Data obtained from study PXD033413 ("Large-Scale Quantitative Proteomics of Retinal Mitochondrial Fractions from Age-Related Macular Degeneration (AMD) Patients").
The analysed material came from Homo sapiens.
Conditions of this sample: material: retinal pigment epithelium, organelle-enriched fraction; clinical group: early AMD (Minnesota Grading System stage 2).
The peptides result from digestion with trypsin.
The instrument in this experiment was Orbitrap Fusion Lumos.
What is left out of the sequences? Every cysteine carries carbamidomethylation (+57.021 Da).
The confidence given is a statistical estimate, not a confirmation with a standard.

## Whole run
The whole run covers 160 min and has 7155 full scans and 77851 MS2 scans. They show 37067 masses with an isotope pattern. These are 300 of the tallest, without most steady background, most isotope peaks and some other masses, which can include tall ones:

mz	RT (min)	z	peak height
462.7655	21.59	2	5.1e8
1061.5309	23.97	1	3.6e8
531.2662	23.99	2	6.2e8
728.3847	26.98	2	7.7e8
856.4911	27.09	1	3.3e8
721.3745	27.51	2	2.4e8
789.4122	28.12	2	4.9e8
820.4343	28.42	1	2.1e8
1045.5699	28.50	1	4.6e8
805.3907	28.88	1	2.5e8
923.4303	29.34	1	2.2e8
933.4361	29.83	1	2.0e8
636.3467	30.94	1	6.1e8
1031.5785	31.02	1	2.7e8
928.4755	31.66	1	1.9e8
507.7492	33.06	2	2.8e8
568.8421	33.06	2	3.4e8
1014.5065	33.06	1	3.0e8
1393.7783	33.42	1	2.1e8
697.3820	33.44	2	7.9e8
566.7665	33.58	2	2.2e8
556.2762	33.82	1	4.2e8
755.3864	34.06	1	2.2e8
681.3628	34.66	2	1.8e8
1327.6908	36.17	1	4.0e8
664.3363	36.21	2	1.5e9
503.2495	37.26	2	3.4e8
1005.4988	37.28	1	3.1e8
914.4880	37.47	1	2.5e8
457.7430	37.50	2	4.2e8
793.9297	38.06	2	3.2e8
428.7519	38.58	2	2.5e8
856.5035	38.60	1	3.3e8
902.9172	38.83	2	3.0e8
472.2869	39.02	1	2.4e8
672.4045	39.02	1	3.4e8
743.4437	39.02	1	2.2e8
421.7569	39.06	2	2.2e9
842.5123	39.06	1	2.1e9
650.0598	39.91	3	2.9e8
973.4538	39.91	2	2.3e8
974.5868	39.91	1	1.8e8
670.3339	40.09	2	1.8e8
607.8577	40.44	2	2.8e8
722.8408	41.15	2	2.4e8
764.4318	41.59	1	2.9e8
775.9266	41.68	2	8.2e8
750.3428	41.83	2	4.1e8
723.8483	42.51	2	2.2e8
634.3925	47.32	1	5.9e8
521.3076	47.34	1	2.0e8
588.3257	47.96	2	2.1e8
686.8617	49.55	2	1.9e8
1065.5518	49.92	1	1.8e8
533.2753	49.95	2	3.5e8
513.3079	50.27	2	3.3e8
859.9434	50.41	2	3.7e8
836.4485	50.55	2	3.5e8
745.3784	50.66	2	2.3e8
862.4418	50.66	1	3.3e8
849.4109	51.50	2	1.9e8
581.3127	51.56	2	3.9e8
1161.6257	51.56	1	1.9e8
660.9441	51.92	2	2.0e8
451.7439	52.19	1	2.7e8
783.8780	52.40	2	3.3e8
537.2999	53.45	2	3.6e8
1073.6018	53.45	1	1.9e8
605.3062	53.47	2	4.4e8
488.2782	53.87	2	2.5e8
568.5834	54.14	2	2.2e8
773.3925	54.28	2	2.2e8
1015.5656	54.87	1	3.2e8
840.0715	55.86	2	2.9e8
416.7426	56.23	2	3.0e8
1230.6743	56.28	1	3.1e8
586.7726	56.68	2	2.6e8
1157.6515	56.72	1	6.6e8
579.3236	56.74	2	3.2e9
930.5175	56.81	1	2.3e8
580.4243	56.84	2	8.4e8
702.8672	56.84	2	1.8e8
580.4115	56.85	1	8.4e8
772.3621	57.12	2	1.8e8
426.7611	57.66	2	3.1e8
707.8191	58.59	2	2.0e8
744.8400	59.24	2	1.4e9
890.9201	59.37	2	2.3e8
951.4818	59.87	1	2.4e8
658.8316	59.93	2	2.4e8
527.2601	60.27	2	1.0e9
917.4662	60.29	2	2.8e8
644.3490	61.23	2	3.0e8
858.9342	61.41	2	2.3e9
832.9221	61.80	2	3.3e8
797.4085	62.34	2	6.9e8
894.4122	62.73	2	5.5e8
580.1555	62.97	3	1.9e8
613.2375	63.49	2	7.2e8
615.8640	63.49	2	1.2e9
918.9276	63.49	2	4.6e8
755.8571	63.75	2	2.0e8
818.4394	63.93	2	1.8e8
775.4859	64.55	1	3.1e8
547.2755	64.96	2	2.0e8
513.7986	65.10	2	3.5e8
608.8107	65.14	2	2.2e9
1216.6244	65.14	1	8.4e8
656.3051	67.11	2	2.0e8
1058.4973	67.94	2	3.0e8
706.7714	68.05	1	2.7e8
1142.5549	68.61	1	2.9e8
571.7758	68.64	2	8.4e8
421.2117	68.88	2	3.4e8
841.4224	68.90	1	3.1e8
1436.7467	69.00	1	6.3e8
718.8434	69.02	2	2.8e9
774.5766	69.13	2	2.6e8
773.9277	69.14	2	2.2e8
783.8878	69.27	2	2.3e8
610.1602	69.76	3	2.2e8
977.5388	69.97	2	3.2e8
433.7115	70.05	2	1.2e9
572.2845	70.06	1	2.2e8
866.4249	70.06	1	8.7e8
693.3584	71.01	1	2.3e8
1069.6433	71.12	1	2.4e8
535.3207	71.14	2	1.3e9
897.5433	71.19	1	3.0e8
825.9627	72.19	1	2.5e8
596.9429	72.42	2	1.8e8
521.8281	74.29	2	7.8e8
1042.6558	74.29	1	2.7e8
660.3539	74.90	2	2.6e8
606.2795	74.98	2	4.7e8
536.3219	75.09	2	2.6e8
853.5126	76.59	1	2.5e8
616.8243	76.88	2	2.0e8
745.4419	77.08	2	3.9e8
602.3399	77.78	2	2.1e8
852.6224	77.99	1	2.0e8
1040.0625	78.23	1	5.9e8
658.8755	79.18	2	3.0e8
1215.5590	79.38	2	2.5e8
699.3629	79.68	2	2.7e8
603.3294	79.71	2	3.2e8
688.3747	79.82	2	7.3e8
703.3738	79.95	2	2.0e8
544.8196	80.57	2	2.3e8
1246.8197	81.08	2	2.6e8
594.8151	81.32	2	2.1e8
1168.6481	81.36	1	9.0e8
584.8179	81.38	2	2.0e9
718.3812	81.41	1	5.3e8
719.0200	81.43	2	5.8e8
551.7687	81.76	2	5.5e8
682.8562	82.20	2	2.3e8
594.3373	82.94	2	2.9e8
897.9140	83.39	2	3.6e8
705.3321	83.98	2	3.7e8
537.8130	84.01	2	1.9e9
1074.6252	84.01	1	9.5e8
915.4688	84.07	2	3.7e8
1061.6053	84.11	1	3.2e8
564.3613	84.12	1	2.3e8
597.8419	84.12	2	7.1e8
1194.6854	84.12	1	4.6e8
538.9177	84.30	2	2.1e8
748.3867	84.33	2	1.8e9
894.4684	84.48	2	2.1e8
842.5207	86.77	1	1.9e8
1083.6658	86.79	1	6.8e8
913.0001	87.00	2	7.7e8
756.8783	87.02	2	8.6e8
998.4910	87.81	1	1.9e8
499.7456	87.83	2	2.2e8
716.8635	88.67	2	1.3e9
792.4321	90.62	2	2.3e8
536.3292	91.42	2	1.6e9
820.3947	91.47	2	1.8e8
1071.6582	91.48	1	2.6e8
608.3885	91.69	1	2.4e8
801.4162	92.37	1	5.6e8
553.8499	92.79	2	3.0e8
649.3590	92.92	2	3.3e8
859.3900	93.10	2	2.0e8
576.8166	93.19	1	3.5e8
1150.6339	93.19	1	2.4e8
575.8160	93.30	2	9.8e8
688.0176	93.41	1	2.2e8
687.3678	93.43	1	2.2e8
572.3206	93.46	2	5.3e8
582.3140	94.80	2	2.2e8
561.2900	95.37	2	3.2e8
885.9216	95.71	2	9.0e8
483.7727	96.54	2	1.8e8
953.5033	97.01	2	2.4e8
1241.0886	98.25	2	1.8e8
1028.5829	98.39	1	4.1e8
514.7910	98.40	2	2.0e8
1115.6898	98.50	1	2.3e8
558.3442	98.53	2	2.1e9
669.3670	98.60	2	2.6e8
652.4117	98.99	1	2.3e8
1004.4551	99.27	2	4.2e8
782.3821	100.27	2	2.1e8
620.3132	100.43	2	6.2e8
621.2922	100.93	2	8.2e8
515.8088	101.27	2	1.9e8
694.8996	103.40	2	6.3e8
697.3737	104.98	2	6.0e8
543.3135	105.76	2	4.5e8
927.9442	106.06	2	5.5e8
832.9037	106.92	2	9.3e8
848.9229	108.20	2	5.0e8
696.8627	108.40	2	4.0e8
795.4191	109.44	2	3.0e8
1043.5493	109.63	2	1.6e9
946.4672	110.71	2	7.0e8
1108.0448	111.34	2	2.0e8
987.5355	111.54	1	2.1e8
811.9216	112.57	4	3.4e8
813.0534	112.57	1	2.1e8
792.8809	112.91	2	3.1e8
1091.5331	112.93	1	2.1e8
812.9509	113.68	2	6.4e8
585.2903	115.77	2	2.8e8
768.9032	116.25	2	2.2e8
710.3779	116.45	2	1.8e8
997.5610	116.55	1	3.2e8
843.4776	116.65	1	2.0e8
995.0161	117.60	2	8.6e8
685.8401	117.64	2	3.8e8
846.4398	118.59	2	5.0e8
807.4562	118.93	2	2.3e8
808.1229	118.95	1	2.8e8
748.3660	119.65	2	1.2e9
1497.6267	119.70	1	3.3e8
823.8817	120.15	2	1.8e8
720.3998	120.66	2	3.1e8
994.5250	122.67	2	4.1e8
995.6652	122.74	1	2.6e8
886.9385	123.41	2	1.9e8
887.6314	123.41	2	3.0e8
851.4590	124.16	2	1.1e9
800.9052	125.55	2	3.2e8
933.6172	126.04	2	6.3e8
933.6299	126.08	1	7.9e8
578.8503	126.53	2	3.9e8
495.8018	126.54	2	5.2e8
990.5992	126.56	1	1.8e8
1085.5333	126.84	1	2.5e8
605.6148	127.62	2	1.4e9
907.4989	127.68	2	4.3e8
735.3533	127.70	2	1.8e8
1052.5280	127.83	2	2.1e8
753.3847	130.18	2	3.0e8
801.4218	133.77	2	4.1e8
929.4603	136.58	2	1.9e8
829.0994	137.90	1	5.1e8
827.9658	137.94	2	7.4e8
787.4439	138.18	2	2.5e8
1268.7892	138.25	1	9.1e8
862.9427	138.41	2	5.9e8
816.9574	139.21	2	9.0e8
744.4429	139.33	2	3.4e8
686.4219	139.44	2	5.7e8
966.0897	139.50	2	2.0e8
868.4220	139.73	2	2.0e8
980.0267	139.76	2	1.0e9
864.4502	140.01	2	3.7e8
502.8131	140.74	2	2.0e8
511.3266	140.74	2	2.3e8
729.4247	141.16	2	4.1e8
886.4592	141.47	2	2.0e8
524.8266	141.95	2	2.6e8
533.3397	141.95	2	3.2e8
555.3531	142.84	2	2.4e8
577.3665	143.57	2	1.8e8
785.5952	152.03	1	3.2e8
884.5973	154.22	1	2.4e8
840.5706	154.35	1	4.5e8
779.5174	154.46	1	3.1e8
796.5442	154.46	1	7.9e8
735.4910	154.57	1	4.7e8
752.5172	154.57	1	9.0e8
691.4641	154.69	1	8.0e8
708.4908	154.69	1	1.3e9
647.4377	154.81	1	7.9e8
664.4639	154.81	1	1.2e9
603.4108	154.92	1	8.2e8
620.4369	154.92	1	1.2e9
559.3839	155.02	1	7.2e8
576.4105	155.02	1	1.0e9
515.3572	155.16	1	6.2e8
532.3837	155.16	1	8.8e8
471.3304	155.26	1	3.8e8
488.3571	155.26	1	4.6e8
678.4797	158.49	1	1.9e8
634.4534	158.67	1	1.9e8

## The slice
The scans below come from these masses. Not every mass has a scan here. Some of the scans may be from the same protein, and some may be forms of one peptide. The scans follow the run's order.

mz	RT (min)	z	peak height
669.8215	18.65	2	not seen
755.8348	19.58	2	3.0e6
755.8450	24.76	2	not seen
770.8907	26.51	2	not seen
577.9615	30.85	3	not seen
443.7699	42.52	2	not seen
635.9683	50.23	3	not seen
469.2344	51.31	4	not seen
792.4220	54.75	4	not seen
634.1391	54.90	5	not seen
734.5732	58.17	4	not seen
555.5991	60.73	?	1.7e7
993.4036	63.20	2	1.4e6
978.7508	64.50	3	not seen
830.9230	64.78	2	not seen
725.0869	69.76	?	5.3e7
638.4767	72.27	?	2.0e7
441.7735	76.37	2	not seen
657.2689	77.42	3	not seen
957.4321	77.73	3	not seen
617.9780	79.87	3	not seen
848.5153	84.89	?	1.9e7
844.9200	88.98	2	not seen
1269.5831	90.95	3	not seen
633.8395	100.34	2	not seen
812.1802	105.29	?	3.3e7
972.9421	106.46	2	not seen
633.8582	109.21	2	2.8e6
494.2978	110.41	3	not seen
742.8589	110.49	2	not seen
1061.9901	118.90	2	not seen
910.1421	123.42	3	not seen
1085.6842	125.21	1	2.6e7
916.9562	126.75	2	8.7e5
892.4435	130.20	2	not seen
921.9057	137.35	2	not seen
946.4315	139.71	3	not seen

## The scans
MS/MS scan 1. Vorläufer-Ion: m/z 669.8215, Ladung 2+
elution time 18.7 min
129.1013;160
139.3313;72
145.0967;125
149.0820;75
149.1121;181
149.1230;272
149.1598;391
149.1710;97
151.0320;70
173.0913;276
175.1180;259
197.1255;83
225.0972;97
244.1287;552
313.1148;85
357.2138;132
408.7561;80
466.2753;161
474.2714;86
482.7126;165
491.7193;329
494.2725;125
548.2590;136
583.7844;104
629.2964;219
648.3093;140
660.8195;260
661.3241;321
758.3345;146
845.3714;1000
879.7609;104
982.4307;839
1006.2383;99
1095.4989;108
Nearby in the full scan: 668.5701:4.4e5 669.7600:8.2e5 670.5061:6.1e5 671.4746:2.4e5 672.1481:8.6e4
Proposed peptide: TAALHSESHTER
Confidence: firm
Protein: Liprin-beta-2 (PPFIBP2, Q8ND30)
Ion assignments: 845.3714 (y7); 982.4307 (y8); 244.1287 (b3); 491.7193 (y8 2+); 661.3241 (prec-H2O 2+ 13C); 173.0913 (b2); 660.8195 (prec-H2O 2+); 175.1180 (y1); 629.2964 (y5); 482.7126 (y8-H2O 2+); 466.2753 (a5); 758.3345 (y6); 548.2590 (y9 2+); 357.2138 (b4); 494.2725 (b5); 145.0967 (a2); 1095.4989 (y9); 583.7844 (y10 2+); 225.0972 (int(HS))

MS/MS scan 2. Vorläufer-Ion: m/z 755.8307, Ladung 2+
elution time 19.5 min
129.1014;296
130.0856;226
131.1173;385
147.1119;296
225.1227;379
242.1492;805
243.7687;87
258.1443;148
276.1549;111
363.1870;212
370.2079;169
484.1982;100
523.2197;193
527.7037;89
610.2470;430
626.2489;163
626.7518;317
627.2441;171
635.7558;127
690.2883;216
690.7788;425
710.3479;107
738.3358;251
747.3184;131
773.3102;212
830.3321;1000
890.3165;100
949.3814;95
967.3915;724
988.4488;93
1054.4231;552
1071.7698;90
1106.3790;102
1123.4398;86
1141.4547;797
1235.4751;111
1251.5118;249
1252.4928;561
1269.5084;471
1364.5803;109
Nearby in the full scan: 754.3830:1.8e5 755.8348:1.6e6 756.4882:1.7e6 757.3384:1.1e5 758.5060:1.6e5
Proposed peptide: LQQSSHGYSCSEK
Confidence: firm
Protein: Integral membrane protein GPR180 (GPR180, Q86V85)
Ion assignments: 830.3321 (y7); 242.1492 (b2); 1141.4547 (y10); 967.3915 (y8); 1252.4928 (y11-NH3); 1054.4231 (y9); 1269.5084 (y11); 610.2470 (y5); 690.7788 (y12-NH3 2+); 225.1227 (b2-NH3); 626.7518 (y11-NH3 2+); 129.1014 (y1-H2O); 147.1119 (y1); 1251.5118 (y11-H2O); 130.0856 (y1-NH3); 690.2883 (y12-H2O 2+); 363.1870 (y3); 773.3102 (y6); 523.2197 (y4); 370.2079 (b3); 626.2489 (y11-H2O 2+); 258.1443 (y2-H2O); 747.3184 (prec-NH3 2+); 276.1549 (y2); 484.1982 (y8 2+); 949.3814 (y8-H2O); 988.4488 (b9); 1123.4398 (y10-H2O)

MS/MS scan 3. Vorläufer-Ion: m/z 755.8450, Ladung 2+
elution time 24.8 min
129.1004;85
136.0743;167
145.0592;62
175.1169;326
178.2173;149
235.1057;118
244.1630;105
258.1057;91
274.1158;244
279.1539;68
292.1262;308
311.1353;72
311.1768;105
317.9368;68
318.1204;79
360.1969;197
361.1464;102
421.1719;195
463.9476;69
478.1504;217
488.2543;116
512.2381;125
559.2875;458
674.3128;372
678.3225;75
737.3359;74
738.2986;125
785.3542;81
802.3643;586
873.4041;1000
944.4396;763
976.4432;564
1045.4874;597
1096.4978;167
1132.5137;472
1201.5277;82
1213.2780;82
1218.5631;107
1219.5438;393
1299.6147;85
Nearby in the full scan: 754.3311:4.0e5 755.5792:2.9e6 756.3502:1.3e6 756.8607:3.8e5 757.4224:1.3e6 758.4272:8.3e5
Proposed peptide: GSFSSTAAQDAQGQR
Confidence: firm
Protein: Integral membrane protein GPR180 (GPR180, Q86V85)
Ion assignments: 873.4041 (y8); 944.4396 (y9); 1045.4874 (y10); 802.3643 (y7); 1132.5137 (y11); 559.2875 (y5); 1219.5438 (y12); 674.3128 (y6); 175.1169 (y1); 292.1262 (b3); 274.1158 (b3-H2O); 360.1969 (y3); 235.1057 (int(SF)); 488.2543 (y4); 361.1464 (b4-H2O); 1201.5277 (y12-H2O); 785.3542 (y7-NH3); 145.0592 (b2)

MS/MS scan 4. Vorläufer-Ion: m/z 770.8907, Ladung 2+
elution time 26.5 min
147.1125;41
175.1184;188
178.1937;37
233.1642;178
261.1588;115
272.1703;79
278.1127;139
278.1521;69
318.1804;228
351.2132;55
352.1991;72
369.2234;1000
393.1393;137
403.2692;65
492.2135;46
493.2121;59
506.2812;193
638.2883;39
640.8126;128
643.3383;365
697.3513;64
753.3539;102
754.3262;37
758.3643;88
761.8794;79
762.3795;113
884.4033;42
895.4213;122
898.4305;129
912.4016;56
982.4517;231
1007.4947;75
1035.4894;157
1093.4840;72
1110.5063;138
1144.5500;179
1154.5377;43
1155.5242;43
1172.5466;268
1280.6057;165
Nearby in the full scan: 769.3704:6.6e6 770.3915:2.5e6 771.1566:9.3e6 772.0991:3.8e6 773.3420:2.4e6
Proposed peptide: FLGLQSHDHHPPR
Confidence: firm
Protein: Bestrophin-1 (BEST1, O76090)
Ion assignments: 369.2234 (y3); 643.3383 (y5); 1172.5466 (b10); 982.4517 (y8); 318.1804 (b3); 506.2812 (y4); 175.1184 (y1); 1144.5500 (a10); 233.1642 (a2); 1280.6057 (y11); 1035.4894 (b9); 1110.5063 (y9); 898.4305 (b8); 640.8126 (y11 2+); 895.4213 (y7); 261.1588 (b2); 762.3795 (prec-NH3 2+); 758.3643 (y6); 272.1703 (y2); 761.8794 (prec-H2O 2+); 1007.4947 (a9); 1093.4840 (y9-NH3); 352.1991 (y3-NH3); 697.3513 (y12 2+); 351.2132 (y3-H2O); 1154.5377 (b10-H2O); 1155.5242 (b10-NH3)

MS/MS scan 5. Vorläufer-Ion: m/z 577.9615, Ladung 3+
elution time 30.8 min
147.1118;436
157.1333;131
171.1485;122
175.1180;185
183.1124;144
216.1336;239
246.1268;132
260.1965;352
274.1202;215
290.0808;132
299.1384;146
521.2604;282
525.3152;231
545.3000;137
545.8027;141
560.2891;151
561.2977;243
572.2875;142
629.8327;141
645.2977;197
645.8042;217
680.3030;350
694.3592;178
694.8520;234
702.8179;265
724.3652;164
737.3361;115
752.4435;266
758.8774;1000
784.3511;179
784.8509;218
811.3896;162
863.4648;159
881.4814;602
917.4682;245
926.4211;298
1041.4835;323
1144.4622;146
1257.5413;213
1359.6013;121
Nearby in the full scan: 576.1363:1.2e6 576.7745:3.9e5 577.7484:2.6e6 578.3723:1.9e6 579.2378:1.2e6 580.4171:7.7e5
Proposed peptide: SKEEIRDEEENIIK
Confidence: good
Protein: DnaJ homolog subfamily C member 25 (DNAJC25, Q9H1X3)
Ion assignments: 758.8774 (y12 2+); 147.1118 (y1); 260.1965 (y2); 680.3030 (b11 2+); 216.1336 (b2); 694.3592 (y11 2+); 572.2875 (prec-NH3 3+); 629.8327 (y10 2+); 1359.6013 (b11)

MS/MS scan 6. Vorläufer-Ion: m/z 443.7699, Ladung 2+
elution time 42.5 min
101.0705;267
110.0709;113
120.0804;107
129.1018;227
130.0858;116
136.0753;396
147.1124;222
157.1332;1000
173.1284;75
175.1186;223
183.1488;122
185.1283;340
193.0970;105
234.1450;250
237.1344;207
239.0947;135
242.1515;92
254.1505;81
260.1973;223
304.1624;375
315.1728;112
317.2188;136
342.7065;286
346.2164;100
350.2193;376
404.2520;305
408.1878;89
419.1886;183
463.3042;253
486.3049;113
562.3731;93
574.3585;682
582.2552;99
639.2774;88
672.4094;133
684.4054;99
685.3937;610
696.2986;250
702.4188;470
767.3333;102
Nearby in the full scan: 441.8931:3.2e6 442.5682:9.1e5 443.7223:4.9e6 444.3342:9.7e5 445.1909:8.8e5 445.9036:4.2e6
Proposed peptide: ALQGISGLK
Confidence: firm
Protein: Serine palmitoyltransferase 1 (SPTLC1, O15269)
Ion assignments: 157.1332 (a2); 574.3585 (y6); 685.3937 (y7-NH3); 702.4188 (y7); 185.1283 (b2); 404.2520 (y4); 342.7065 (y7-H2O 2+); 101.0705 (imm. Q); 129.1018 (y1-H2O); 260.1973 (y2); 147.1124 (y1); 317.2188 (y3); 130.0858 (y1-NH3); 684.4054 (y7-H2O); 242.1515 (int(LQ))

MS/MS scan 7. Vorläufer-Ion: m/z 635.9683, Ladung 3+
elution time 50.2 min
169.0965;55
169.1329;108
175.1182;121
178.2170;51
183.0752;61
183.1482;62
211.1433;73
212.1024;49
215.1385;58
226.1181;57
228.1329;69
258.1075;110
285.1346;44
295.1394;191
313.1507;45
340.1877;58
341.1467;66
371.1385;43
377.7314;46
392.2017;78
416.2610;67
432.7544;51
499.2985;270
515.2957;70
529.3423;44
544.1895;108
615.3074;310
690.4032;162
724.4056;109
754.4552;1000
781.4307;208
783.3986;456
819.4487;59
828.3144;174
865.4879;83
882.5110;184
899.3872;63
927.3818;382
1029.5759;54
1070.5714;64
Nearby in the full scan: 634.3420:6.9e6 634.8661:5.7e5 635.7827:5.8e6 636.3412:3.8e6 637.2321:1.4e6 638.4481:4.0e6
Proposed peptide: FHPDTDDVPVPAPAGDQK
Confidence: good
Protein: Nucleobindin-1 (NUCB1, Q02818)
Ion assignments: 783.3986 (y8); 927.3818 (b8); 615.3074 (y6); 828.3144 (b7); 544.1895 (int(PDTDD)); 392.2017 (y8 2+); 341.1467 (int(PAGD)); 899.3872 (a8); 226.1181 (int(PAG)); 285.1346 (b2)
Likely co-fragmented peptide: EAGMQPQLQIR, charge 2, m/z 635.83; its peaks: 175.1182 (y1); 258.1075 (b3); 416.2610 (y3); 529.3423 (y4); 754.4552 (y6); 882.5110 (y7); 1070.5714 (y9)

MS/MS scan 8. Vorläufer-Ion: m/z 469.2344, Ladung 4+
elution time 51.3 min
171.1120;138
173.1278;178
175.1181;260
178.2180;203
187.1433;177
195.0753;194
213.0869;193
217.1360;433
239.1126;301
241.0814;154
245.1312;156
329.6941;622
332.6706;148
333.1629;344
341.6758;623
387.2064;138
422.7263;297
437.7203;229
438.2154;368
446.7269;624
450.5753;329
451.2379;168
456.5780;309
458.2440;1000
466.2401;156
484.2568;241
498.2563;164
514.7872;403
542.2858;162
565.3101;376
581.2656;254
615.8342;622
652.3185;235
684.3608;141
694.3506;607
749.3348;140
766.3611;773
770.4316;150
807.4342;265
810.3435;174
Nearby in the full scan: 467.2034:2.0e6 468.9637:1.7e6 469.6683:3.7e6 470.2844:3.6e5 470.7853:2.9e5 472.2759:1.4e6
Proposed peptide: EEFTHTTLAADVMRPR
Confidence: firm
Protein: H(+)/Cl(-) exchange transporter 3 (CLCN3, P51790)
Ion assignments: 458.2440 (y8 2+); 615.8342 (y11 2+); 329.6941 (y5 2+); 514.7872 (y9 2+); 565.3101 (y10 2+); 456.5780 (y12 3+); 422.7263 (y7 2+); 175.1181 (y1); 542.2858 (y4-NH3); 241.0814 (b2-H2O); 684.3608 (y12 2+); 387.2064 (y6 2+)
Likely co-fragmented peptide: MLLDQYR, charge 2, m/z 469.74; its peaks: 245.1312 (b2); 466.2401 (y3); 581.2656 (y4); 694.3506 (y5); 807.4342 (y6)

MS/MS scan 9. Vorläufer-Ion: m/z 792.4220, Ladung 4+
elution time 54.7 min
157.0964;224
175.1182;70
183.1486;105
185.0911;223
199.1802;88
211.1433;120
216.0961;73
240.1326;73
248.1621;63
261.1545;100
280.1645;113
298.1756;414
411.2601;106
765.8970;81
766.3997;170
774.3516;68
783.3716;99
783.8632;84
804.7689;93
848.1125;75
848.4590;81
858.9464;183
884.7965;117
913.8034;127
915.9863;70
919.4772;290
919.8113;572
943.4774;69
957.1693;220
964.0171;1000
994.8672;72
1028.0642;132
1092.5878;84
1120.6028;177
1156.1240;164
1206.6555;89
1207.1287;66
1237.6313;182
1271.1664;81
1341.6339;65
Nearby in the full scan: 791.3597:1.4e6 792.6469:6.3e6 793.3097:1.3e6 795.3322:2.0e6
Proposed peptide: SPLLSQETAGQKPLSVHRPPTSGCLGPVPR
Confidence: good
Protein: Tetraspanin-10 (TSPAN10, Q9H1Z9)
Ion assignments: 964.0171 (y18 2+); 919.8113 (y26 3+ 13C); 298.1756 (b3); 919.4772 (y26 3+); 157.0964 (a2); 185.0911 (b2); 957.1693 (y27 3+); 858.9464 (y16 2+); 1237.6313 (y12); 1120.6028 (y21 2+); 1156.1240 (y22 2+); 1028.0642 (y19 2+); 211.1433 (int(PL)); 280.1645 (b3-H2O); 411.2601 (b4); 183.1486 (int(PL-CO)); 804.7689 (y23 3+); 1206.6555 (y23 2+); 765.8970 (y14 2+); 1271.1664 (y24 2+); 216.0961 (int(SQ)); 994.8672 (y28 3+); 175.1182 (y1)

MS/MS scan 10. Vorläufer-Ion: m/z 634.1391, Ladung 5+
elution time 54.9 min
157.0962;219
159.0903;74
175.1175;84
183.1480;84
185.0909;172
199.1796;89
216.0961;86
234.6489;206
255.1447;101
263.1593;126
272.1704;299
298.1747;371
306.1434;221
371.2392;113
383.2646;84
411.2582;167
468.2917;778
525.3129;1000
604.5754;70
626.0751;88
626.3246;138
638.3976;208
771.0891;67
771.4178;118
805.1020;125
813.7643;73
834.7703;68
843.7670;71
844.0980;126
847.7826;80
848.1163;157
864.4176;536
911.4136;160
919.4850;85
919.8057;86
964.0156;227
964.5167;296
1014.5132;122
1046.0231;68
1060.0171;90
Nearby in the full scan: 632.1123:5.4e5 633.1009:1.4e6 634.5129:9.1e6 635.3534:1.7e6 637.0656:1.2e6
The same neutral mass as scan 9, at another charge and at about the same time. Recurring here: that scan's b2, b3, b4, y1, y18 2+ and y26 3+.
Proposed peptide: SPLLSQETAGQKPLSVHRPPTSGCLGPVPR
Confidence: good
Protein: Tetraspanin-10 (TSPAN10, Q9H1Z9)
Ion assignments: 525.3129 (y5); 468.2917 (y4); 298.1747 (b3); 272.1704 (y2); 964.5167 (y18 2+ 13C); 964.0156 (y18 2+); 157.0962 (a2); 638.3976 (y6); 234.6489 (y4 2+); 185.0909 (b2); 411.2582 (b4); 848.1163 (y24 3+ 13C); 844.0980 (b24 3+ 13C); 263.1593 (y5 2+); 771.4178 (b22 3+); 371.2392 (y3); 255.1447 (y2-NH3); 216.0961 (int(SQ)); 919.4850 (y26 3+); 383.2646 (a4); 175.1175 (y1); 847.7826 (y24 3+); 843.7670 (b24 3+); 771.0891 (y22 3+)

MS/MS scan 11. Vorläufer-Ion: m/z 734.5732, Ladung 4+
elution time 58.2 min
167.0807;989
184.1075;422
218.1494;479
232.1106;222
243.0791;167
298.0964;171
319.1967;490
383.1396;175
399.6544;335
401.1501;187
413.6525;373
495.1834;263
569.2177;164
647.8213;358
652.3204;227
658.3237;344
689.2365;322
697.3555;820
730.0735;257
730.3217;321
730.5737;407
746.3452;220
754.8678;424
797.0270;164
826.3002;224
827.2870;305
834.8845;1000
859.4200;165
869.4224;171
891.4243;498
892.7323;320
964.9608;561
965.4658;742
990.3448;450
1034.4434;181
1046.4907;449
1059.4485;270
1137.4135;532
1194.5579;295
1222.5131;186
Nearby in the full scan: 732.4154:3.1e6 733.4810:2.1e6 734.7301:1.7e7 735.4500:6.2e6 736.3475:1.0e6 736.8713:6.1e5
Proposed peptide: QMGTECHYFICDVGNREEVYQTAK
Confidence: good
Protein: Short-chain dehydrogenase/reductase 3 (DHRS3, O75911)
Ion assignments: 834.8845 (y14 2+); 697.3555 (y12 2+); 965.4658 (y16 2+ 13C); 964.9608 (y16 2+); 1137.4135 (b9-NH3); 891.4243 (y15 2+); 319.1967 (y3); 218.1494 (y2); 990.3448 (b8-NH3); 1046.4907 (y17 2+); 754.8678 (y13 2+); 730.5737 (prec-NH3 4+ 13C); 413.6525 (b7-H2O 2+); 647.8213 (y11 2+); 689.2365 (b6-H2O); 730.3217 (prec-NH3 4+); 892.7323 (y22 3+); 827.2870 (b7-NH3); 495.1834 (b8-H2O 2+); 730.0735 (prec-H2O 4+); 826.3002 (b7-H2O); 232.1106 (a2); 401.1501 (b4-NH3); 298.0964 (int(CH)); 243.0791 (b2-NH3); 797.0270 (y19 3+)

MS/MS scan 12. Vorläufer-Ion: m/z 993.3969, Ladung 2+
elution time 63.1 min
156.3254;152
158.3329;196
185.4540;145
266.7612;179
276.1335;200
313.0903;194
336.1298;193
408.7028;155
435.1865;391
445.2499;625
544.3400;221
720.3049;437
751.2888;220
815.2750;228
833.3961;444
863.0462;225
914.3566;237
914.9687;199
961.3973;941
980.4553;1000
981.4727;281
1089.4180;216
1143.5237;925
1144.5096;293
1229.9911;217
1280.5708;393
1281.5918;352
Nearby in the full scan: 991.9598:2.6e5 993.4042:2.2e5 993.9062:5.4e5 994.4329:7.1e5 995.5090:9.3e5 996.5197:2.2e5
Proposed peptide: [Gln->pyro-Glu]-QM[Oxidation]GTECHYFICDVGNR
Confidence: good
Protein: Short-chain dehydrogenase/reductase 3 (DHRS3, O75911)
Ion assignments: 980.4553 (y8); 961.3973 (prec-CH4SO 2+); 1143.5237 (y9); 445.2499 (y4); 833.3961 (y7); 720.3049 (y6); 1280.5708 (y10)

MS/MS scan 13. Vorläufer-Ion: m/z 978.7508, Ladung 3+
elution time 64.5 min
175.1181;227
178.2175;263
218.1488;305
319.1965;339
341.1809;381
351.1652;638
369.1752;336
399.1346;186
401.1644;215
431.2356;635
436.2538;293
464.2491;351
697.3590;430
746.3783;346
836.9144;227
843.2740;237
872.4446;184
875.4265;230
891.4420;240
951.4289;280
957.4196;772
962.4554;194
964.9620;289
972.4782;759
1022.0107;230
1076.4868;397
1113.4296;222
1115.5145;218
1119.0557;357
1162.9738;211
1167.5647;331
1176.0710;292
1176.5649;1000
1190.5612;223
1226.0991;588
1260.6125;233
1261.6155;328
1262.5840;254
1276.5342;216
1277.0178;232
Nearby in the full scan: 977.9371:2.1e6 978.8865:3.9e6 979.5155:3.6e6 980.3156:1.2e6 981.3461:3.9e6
Relative to scan 11, the neutral mass is about 1.03 Da lighter. Recurring here: that scan's y2, y3, y12 2+, y15 2+ and y16 2+.
Proposed peptide: [Gln->pyro-Glu]-QM[Oxidation]GTECHYFICDVGNREEVYQTAK
Confidence: good
Protein: Short-chain dehydrogenase/reductase 3 (DHRS3, O75911)
Ion assignments: 957.4196 (prec-CH4SO 3+); 697.3590 (y12 2+); 319.1965 (y3); 218.1488 (y2); 964.9620 (y16 2+); 891.4420 (y15 2+); 843.2740 (b7); 1113.4296 (b18 2+); 1162.9738 (b19 2+); 399.1346 (b4-H2O)

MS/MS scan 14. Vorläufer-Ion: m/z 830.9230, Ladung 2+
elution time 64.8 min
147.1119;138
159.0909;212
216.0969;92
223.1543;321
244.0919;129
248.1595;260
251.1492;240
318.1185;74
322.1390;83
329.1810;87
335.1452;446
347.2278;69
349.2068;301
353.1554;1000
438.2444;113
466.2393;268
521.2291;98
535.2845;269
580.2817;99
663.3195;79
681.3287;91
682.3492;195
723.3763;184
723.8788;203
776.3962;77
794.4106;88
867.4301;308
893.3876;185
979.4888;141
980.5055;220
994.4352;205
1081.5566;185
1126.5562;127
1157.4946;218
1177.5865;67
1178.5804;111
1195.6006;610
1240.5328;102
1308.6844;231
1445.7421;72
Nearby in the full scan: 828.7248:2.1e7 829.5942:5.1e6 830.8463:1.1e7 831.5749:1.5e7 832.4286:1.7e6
Proposed peptide: SQHINTLGQFWTTK
Confidence: firm
Protein: Short-chain dehydrogenase/reductase 3 (DHRS3, O75911)
Ion assignments: 353.1554 (b3); 1195.6006 (y10); 335.1452 (b3-H2O); 223.1543 (int(HI-CO)); 867.4301 (y7); 349.2068 (y3); 535.2845 (y4); 466.2393 (b4); 248.1595 (y2); 251.1492 (int(HI)); 1308.6844 (y11); 980.5055 (y8); 159.0909 (imm. W); 723.8788 (y12 2+ 13C); 682.3492 (y5); 1081.5566 (y9); 723.3763 (y12 2+); 979.4888 (b9); 147.1119 (y1); 1126.5562 (b10); 438.2444 (a4); 1178.5804 (y10-NH3); 580.2817 (b5); 216.0969 (b2); 681.3287 (b6); 794.4106 (b7); 329.1810 (int(INT)); 663.3195 (b6-H2O); 776.3962 (b7-H2O); 1445.7421 (y12); 1177.5865 (y10-H2O)

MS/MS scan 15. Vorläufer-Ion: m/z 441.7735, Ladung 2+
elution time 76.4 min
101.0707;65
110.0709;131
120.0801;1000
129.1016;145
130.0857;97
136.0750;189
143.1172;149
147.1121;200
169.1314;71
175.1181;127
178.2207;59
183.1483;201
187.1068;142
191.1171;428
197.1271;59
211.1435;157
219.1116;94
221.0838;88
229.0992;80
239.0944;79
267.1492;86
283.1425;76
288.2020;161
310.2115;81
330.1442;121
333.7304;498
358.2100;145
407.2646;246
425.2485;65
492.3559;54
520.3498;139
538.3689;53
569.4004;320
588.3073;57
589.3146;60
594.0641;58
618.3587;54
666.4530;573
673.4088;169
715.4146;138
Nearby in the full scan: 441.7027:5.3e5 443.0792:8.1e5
Proposed peptide: no confident match

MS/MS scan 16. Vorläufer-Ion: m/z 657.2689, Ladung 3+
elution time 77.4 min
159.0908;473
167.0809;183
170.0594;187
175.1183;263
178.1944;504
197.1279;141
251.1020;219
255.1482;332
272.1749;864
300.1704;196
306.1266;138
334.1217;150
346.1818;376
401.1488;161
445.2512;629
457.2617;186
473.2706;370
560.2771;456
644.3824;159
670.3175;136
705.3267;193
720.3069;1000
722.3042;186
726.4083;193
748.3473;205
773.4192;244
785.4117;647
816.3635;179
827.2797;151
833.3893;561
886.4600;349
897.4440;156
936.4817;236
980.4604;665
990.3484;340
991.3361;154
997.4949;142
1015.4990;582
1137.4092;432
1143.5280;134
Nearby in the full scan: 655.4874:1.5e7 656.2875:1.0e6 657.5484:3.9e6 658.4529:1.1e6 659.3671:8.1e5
Against scan 12, the neutral mass is about 15.99 Da lighter. Shared peaks include that scan's y4, y6, y7, y8 and y9.
Proposed peptide: [Gln->pyro-Glu]-QMGTECHYFICDVGNR
Confidence: firm
Protein: Short-chain dehydrogenase/reductase 3 (DHRS3, O75911)
Ion assignments: 720.3069 (y6); 980.4604 (y8); 445.2512 (y4); 833.3893 (y7); 560.2771 (y5); 1137.4092 (b9); 346.1818 (y3); 990.3484 (b8); 175.1183 (y1); 816.3635 (y7-NH3); 401.1488 (b4); 827.2797 (b7); 1143.5280 (y9)

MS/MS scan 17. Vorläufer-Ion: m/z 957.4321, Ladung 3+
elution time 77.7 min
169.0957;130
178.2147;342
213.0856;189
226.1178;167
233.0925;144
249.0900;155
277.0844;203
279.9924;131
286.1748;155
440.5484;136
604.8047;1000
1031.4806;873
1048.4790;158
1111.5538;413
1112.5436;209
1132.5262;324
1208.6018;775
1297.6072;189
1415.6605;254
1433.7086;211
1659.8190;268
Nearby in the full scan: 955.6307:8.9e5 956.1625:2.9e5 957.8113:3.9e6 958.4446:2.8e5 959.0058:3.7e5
Proposed peptide: M[Oxidation]EPDMYWNKPEPQPPYTAASAQFR
Confidence: tentative
Protein: Bestrophin-1 (BEST1, O76090), if the peptide is right
Ion assignments: 604.8047 (y11 2+); 1208.6018 (y11); 1111.5538 (y10); 1659.8190 (y15); 1433.7086 (y13); 277.0844 (b2); 1297.6072 (y22 2+); 213.0856 (b2-CH4SO); 226.1178 (int(PQ)); 249.0900 (a2)

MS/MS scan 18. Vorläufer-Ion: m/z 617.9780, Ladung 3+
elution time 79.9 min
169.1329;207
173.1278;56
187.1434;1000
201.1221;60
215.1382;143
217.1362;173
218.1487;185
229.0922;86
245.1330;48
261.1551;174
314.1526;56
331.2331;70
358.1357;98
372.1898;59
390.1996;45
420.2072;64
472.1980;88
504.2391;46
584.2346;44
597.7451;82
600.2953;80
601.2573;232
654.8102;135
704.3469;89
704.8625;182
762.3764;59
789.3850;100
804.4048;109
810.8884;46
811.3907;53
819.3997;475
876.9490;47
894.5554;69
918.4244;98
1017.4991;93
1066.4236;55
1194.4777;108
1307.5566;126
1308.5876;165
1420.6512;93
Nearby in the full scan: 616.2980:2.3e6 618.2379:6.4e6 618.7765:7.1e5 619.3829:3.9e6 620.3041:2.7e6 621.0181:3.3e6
Proposed peptide: LMSLVSGFVEGKDEQGR
Confidence: good
Protein: Bestrophin-1 (BEST1, O76090)
Ion assignments: 217.1362 (a2); 654.8102 (y12 2+); 804.4048 (y15 2+); 789.3850 (y7); 918.4244 (y8); 1017.4991 (y9); 704.3469 (y13 2+); 314.1526 (b3-H2O); 811.3907 (b15 2+ 13C); 245.1330 (b2); 810.8884 (b15 2+)

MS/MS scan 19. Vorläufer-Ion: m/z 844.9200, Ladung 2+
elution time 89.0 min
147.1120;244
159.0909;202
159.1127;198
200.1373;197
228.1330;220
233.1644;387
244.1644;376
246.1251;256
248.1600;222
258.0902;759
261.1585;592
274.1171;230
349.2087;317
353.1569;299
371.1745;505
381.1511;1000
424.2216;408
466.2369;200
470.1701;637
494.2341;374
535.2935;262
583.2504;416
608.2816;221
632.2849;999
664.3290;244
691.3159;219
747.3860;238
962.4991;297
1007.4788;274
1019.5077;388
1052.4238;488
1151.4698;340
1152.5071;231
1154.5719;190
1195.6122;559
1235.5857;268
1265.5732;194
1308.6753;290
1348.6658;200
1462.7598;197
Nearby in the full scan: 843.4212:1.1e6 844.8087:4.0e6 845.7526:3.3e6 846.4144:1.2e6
Against scan 14, this peptide measures about 27.99 Da heavier. Recurring here: that scan's y1, y2, y3, y4, y10 and y11. Moved by the same mass: scan 14's b3 to 381.1511, b4 to 494.2341, b5 to 608.2816, b9 to 1007.4788, b10 to 1154.5719.
Proposed peptide: S[Formyl]QHINTLGQFWTTK
Confidence: tentative
Close rivals: [Formyl]-SQHINTLGQFWTTK (speculative)
Protein: Short-chain dehydrogenase/reductase 3 (DHRS3, O75911)
Ion assignments (top candidate): 381.1511 (b3); 1195.6122 (y10); 494.2341 (b4); 349.2087 (y3); 353.1569 (a3); 962.4991 (y8-H2O); 1308.6753 (y11); 1007.4788 (b9); 535.2935 (y4); 147.1120 (y1); 248.1600 (y2); 608.2816 (b5); 691.3159 (b6-H2O); 159.0909 (imm. W); 466.2369 (a4); 1154.5719 (b10)

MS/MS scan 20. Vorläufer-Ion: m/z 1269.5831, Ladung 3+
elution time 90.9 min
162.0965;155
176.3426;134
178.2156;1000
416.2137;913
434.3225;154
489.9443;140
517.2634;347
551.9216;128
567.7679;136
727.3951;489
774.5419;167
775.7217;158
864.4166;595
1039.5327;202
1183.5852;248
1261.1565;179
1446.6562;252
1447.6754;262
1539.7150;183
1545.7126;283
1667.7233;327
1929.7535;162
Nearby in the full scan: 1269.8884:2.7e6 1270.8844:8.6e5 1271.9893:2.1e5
Proposed peptide: LRDTESGWDDTAVVNDLSSTSSGTESGPQSPLTPDGK
Confidence: tentative
Protein: Liprin-beta-2 (PPFIBP2, Q8ND30), if the peptide is right
Ion assignments: 416.2137 (y4); 864.4166 (y18-H2O 2+); 727.3951 (y7); 517.2634 (y5); 1545.7126 (b14); 1446.6562 (b13); 1183.5852 (y12); 1039.5327 (y10); 1539.7150 (y16-H2O)

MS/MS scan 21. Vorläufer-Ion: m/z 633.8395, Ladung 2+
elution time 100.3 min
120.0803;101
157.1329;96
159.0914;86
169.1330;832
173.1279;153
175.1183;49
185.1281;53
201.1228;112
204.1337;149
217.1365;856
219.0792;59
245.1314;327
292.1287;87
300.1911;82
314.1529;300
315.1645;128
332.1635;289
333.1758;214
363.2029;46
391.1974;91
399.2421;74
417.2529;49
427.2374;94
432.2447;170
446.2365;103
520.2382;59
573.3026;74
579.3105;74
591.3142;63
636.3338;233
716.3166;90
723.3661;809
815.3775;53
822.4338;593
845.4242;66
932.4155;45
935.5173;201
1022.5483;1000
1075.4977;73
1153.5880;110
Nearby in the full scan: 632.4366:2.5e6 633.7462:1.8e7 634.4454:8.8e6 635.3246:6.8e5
Against scan 18, the neutral mass is about 585.25 Da lighter. The peaks in common include that scan's b2. Moved by the same mass: scan 18's y7 to 204.1337 (y2 here), y8 to 333.1758 (y3 here), y9 to 432.2447 (y4 here).
Proposed peptide: LMSLVSGFVEGK
Confidence: firm
Protein: Bestrophin-1 (BEST1, O76090)
Ion assignments: 1022.5483 (y10); 217.1365 (a2); 723.3661 (y7); 822.4338 (y8); 245.1314 (b2); 314.1529 (b3-H2O); 332.1635 (b3); 636.3338 (y6); 333.1758 (y3); 935.5173 (y9); 432.2447 (y4); 173.1279 (int(SL-CO)); 204.1337 (y2); 315.1645 (y3-H2O); 201.1228 (int(SL)); 1153.5880 (y11); 120.0803 (imm. F); 427.2374 (b4-H2O); 391.1974 (int(VSGF)); 292.1287 (int(SGF)); 300.1911 (int(SLV)); 579.3105 (y5); 219.0792 (int(MS))

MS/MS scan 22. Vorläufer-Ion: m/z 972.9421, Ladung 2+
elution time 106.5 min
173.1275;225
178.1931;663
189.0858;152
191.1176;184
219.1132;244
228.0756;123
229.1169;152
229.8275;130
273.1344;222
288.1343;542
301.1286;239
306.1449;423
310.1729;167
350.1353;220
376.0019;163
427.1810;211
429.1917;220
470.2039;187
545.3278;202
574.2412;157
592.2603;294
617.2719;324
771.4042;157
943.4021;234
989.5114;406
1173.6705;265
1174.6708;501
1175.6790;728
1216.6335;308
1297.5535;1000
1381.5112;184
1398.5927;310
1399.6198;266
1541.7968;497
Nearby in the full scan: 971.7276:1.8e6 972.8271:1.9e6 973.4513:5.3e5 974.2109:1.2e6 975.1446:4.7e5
Proposed peptide: AFSIQTPEQYYFCYK
Confidence: firm
Protein: Tyrosine-protein phosphatase non-receptor type 9 (PTPN9, P43378)
Ion assignments: 1297.5535 (y9); 288.1343 (b3-H2O); 306.1449 (b3); 617.2719 (y4); 1398.5927 (y10); 219.1132 (b2); 943.4021 (y6); 470.2039 (y3); 191.1176 (a2); 310.1729 (y2)

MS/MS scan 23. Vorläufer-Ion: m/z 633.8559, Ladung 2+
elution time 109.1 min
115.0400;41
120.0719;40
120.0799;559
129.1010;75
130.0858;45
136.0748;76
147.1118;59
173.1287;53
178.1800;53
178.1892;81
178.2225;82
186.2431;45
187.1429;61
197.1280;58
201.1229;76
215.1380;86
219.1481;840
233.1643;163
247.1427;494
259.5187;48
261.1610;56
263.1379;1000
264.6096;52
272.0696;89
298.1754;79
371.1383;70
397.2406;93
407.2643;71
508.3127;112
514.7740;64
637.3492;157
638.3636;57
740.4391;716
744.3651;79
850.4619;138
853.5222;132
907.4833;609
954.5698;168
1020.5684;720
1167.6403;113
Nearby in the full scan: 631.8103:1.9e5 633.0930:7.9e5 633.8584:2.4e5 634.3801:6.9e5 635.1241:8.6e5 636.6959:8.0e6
Proposed peptide: VFLGNVETFIK
Confidence: firm
Protein: Elongator complex protein 1 (ELP1, O95163)
Ion assignments: 219.1481 (a2); 1020.5684 (y9); 907.4833 (y8); 120.0799 (imm. F); 247.1427 (b2); 637.3492 (y5); 850.4619 (y7); 1167.6403 (y10); 508.3127 (y4); 129.1010 (y1-H2O); 407.2643 (y3); 147.1118 (y1); 130.0858 (y1-NH3)

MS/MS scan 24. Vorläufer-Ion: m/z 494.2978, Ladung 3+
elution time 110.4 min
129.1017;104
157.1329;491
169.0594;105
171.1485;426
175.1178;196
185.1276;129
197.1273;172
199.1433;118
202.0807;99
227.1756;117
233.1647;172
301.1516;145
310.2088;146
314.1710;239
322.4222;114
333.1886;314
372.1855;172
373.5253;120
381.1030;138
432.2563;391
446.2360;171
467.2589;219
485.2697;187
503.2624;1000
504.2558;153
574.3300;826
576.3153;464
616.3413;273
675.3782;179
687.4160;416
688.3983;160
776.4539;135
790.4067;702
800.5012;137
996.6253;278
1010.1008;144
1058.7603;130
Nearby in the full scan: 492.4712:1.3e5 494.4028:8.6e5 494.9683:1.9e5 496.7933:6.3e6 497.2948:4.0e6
Proposed peptide: ALNSVPVIIAAVGTR
Confidence: firm
Protein: Rho-related BTB domain-containing protein 3 (RHOBTB3, O94955)
Ion assignments: 574.3300 (y6); 157.1329 (a2); 687.4160 (y7); 432.2563 (y4); 333.1886 (y3); 996.6253 (y10); 467.2589 (b5-H2O); 175.1178 (y1); 485.2697 (b5); 301.1516 (int(NSV)); 800.5012 (y8); 776.4539 (b8-H2O); 185.1276 (b2)

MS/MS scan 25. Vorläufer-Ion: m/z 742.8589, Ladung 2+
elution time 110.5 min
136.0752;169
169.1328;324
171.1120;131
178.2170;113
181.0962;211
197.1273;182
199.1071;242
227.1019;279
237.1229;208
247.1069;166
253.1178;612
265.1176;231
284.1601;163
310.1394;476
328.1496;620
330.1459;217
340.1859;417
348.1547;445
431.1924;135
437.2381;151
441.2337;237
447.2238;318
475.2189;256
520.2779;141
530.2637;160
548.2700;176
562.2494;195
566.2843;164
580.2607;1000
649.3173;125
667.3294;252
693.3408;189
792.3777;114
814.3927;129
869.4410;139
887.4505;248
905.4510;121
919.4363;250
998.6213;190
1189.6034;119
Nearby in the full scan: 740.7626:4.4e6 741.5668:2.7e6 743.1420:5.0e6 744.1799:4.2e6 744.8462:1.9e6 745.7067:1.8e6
Proposed peptide: YTTVTPELPTEFS
Confidence: good
Protein: Transmembrane protein 135 (TMEM135, Q86UB9)
Ion assignments: 580.2607 (y5); 328.1496 (int(TPE)); 253.1178 (y2); 310.1394 (int(TPE-H2O)); 348.1547 (b3-H2O); 340.1859 (int(PEL)); 447.2238 (b4-H2O); 227.1019 (int(PE)); 475.2189 (int(PTEF)); 667.3294 (int(PELPTE)); 919.4363 (y8); 887.4505 (b8-H2O); 199.1071 (int(TP)); 441.2337 (int(TPEL)); 265.1176 (b2); 181.0962 (int(TP-H2O)); 237.1229 (a2); 562.2494 (y5-H2O); 693.3408 (y6); 548.2700 (b5-H2O); 136.0752 (imm. Y); 247.1069 (b2-H2O); 566.2843 (b5); 437.2381 (int(PELP)); 171.1120 (int(TP-CO)); 905.4510 (b8); 792.3777 (b7)

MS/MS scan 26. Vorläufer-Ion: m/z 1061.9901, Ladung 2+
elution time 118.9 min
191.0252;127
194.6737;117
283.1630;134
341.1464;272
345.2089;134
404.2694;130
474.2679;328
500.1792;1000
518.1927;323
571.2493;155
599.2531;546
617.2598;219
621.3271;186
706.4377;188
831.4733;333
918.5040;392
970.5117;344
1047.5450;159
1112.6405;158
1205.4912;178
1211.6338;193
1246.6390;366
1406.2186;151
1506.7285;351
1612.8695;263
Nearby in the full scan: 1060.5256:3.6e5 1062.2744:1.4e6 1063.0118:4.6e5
Proposed peptide: [Gln->pyro-Glu]-QSSMTVMEAQESPLFNNVK
Confidence: good
Protein: Vacuolar protein-sorting-associated protein 25 (VPS25, Q9BRG1)
Ion assignments: 500.1792 (b5-H2O); 599.2531 (b6-H2O); 918.5040 (y8); 1246.6390 (y11); 1506.7285 (y13); 831.4733 (y7); 474.2679 (y4); 518.1927 (b5); 617.2598 (b6); 1205.4912 (b11); 1047.5450 (y9)

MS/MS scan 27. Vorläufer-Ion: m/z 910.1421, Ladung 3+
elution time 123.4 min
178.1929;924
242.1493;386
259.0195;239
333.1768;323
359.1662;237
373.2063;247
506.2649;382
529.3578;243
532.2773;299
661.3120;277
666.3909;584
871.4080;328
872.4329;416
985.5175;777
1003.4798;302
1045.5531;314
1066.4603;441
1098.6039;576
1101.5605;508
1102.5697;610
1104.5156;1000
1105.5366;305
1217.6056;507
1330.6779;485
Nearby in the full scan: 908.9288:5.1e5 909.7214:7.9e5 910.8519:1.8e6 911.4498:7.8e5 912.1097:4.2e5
Proposed peptide: LEGDKESLILQVSVLTDQVEAQGEK
Confidence: good
Protein: Liprin-beta-2 (PPFIBP2, Q8ND30)
Ion assignments: 1104.5156 (y10); 985.5175 (b9); 1098.6039 (b10); 1217.6056 (y11); 872.4329 (b8); 242.1493 (int(LQ)); 871.4080 (y8-NH3); 333.1768 (y3); 1003.4798 (y9); 532.2773 (y5); 661.3120 (y6)

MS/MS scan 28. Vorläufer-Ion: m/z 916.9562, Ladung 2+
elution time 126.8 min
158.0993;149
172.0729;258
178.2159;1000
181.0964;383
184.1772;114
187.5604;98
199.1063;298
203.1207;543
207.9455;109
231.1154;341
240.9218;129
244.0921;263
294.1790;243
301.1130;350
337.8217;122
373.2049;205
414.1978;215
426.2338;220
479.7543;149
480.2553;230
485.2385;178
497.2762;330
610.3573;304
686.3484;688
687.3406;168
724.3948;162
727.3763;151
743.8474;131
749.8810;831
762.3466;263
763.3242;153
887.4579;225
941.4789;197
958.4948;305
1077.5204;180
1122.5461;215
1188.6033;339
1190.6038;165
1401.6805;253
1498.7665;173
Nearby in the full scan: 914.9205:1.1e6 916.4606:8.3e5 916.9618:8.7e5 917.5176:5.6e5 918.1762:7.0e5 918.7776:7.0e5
Proposed peptide: no reliable match

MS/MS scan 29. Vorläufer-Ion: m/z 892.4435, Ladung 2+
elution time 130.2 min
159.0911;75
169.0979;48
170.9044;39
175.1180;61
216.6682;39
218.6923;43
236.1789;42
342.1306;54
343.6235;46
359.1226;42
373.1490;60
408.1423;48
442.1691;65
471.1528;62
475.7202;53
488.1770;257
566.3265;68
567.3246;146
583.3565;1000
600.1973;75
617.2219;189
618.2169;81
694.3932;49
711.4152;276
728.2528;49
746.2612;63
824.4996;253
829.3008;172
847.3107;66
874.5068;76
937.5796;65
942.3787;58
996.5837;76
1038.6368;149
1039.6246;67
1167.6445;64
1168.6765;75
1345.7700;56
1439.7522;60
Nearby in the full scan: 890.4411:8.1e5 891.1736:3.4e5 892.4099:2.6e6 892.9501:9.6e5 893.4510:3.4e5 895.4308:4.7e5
Proposed peptide: [Gln->pyro-Glu]-QFNDEETLLQPPLTR
Confidence: firm
Protein: Syntaxin-17 (STX17, P56962)
Ion assignments: 583.3565 (y5); 711.4152 (y6); 488.1770 (b4); 824.4996 (y7); 617.2219 (b5); 829.3008 (b7-H2O); 1038.6368 (y9); 600.1973 (b5-NH3); 566.3265 (y5-NH3); 847.3107 (b7); 937.5796 (y8); 746.2612 (b6); 471.1528 (b4-NH3); 175.1180 (y1); 373.1490 (b3); 942.3787 (b8-H2O); 694.3932 (y6-NH3); 728.2528 (b6-H2O); 359.1226 (int(NDE))

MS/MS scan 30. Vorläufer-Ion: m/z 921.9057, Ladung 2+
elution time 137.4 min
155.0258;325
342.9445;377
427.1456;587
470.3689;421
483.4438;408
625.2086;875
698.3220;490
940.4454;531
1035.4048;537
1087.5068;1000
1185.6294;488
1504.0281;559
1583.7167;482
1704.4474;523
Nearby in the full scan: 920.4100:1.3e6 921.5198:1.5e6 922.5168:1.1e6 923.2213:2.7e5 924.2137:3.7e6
Proposed peptide: [Gln->pyro-Glu]-QAEDSELFELDYCLK
Confidence: good
Protein: Insulin receptor (INSR, P06213)
Ion assignments: 1087.5068 (y8); 625.2086 (b6-H2O); 427.1456 (b4); 940.4454 (y7); 698.3220 (y5)

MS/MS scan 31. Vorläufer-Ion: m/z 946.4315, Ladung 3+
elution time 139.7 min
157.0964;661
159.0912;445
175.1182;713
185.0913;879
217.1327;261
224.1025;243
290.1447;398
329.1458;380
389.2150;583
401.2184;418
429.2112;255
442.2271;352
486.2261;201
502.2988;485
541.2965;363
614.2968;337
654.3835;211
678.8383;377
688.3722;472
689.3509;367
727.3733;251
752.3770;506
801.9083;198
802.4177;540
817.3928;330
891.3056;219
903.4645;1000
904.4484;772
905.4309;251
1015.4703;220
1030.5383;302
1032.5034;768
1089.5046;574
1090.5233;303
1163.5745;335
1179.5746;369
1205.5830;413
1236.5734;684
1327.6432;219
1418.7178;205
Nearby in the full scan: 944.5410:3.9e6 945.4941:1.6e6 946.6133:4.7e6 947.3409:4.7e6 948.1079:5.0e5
Proposed peptide: VAEQLINPFGEDDDDFETNWIVDR
Confidence: good
Protein: Bestrophin-1 (BEST1, O76090)
Ion assignments: 903.4645 (y7); 1032.5034 (y8); 175.1182 (y1); 389.2150 (y3); 802.4177 (y6); 502.2988 (y4); 688.3722 (y5); 159.0912 (imm. W); 290.1447 (y2); 329.1458 (int(AEQ)); 1179.5746 (y9); 541.2965 (b5); 442.2271 (int(AEQL)); 654.3835 (b6)

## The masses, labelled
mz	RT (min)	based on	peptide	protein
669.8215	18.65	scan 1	TAALHSESHTER	PPFIBP2
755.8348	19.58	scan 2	LQQSSHGYSCSEK	GPR180
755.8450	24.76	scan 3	GSFSSTAAQDAQGQR	GPR180
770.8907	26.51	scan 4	FLGLQSHDHHPPR	BEST1
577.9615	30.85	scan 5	SKEEIRDEEENIIK	DNAJC25
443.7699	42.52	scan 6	ALQGISGLK	SPTLC1
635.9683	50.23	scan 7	FHPDTDDVPVPAPAGDQK	NUCB1
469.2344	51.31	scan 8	EEFTHTTLAADVMRPR	CLCN3
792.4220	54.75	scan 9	SPLLSQETAGQKPLSVHRPPTSGCLGPVPR	TSPAN10
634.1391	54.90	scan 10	SPLLSQETAGQKPLSVHRPPTSGCLGPVPR	TSPAN10
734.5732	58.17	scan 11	QMGTECHYFICDVGNREEVYQTAK	DHRS3
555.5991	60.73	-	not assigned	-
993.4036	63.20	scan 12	[Gln->pyro-Glu]-QM[Oxidation]GTECHYFICDVGNR	DHRS3
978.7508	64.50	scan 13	[Gln->pyro-Glu]-QM[Oxidation]GTECHYFICDVGNREEVYQTAK	DHRS3
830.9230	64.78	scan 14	SQHINTLGQFWTTK	DHRS3
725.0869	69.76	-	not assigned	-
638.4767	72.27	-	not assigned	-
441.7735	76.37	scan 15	not assigned	-
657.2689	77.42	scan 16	[Gln->pyro-Glu]-QMGTECHYFICDVGNR	DHRS3
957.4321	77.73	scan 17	M[Oxidation]EPDMYWNKPEPQPPYTAASAQFR (uncertain)	BEST1, if the peptide is right
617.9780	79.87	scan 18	LMSLVSGFVEGKDEQGR	BEST1
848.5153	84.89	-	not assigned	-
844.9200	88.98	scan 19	S[Formyl]QHINTLGQFWTTK (site uncertain)	DHRS3
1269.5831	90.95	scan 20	LRDTESGWDDTAVVNDLSSTSSGTESGPQSPLTPDGK (uncertain)	PPFIBP2, if the peptide is right
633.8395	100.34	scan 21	LMSLVSGFVEGK	BEST1
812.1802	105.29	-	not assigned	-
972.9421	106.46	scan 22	AFSIQTPEQYYFCYK	PTPN9
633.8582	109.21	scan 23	VFLGNVETFIK	ELP1
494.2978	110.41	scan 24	ALNSVPVIIAAVGTR	RHOBTB3
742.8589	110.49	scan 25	YTTVTPELPTEFS	TMEM135
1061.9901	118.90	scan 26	[Gln->pyro-Glu]-QSSMTVMEAQESPLFNNVK	VPS25
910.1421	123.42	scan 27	LEGDKESLILQVSVLTDQVEAQGEK	PPFIBP2
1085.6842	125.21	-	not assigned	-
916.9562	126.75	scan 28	not assigned	-
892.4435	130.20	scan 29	[Gln->pyro-Glu]-QFNDEETLLQPPLTR	STX17
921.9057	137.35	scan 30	[Gln->pyro-Glu]-QAEDSELFELDYCLK	INSR
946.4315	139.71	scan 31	VAEQLINPFGEDDDDFETNWIVDR	BEST1

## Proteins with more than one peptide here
- Scans 1 and 27: 2 peptides of Liprin-beta-2 (PPFIBP2, Q8ND30). These scans cover residues 114-138 and 264-275 of its 876 residues. Scan 20 may belong here too.
- Scans 2 and 3: 2 peptides of Integral membrane protein GPR180 (GPR180, Q86V85). These scans cover residues 27-41 and 82-94 of its 440 residues.
- Scans 4, 18, 21 and 31: 4 peptides of Bestrophin-1 (BEST1, O76090). These scans cover residues 106-122, 290-313 and 393-405 of its 585 residues. Scan 17 may belong here too.
- Scans 11, 12, 13, 14, 16 and 19: 3 peptides of Short-chain dehydrogenase/reductase 3 (DHRS3, O75911). These scans cover residues 85-108 and 143-156 of its 302 residues.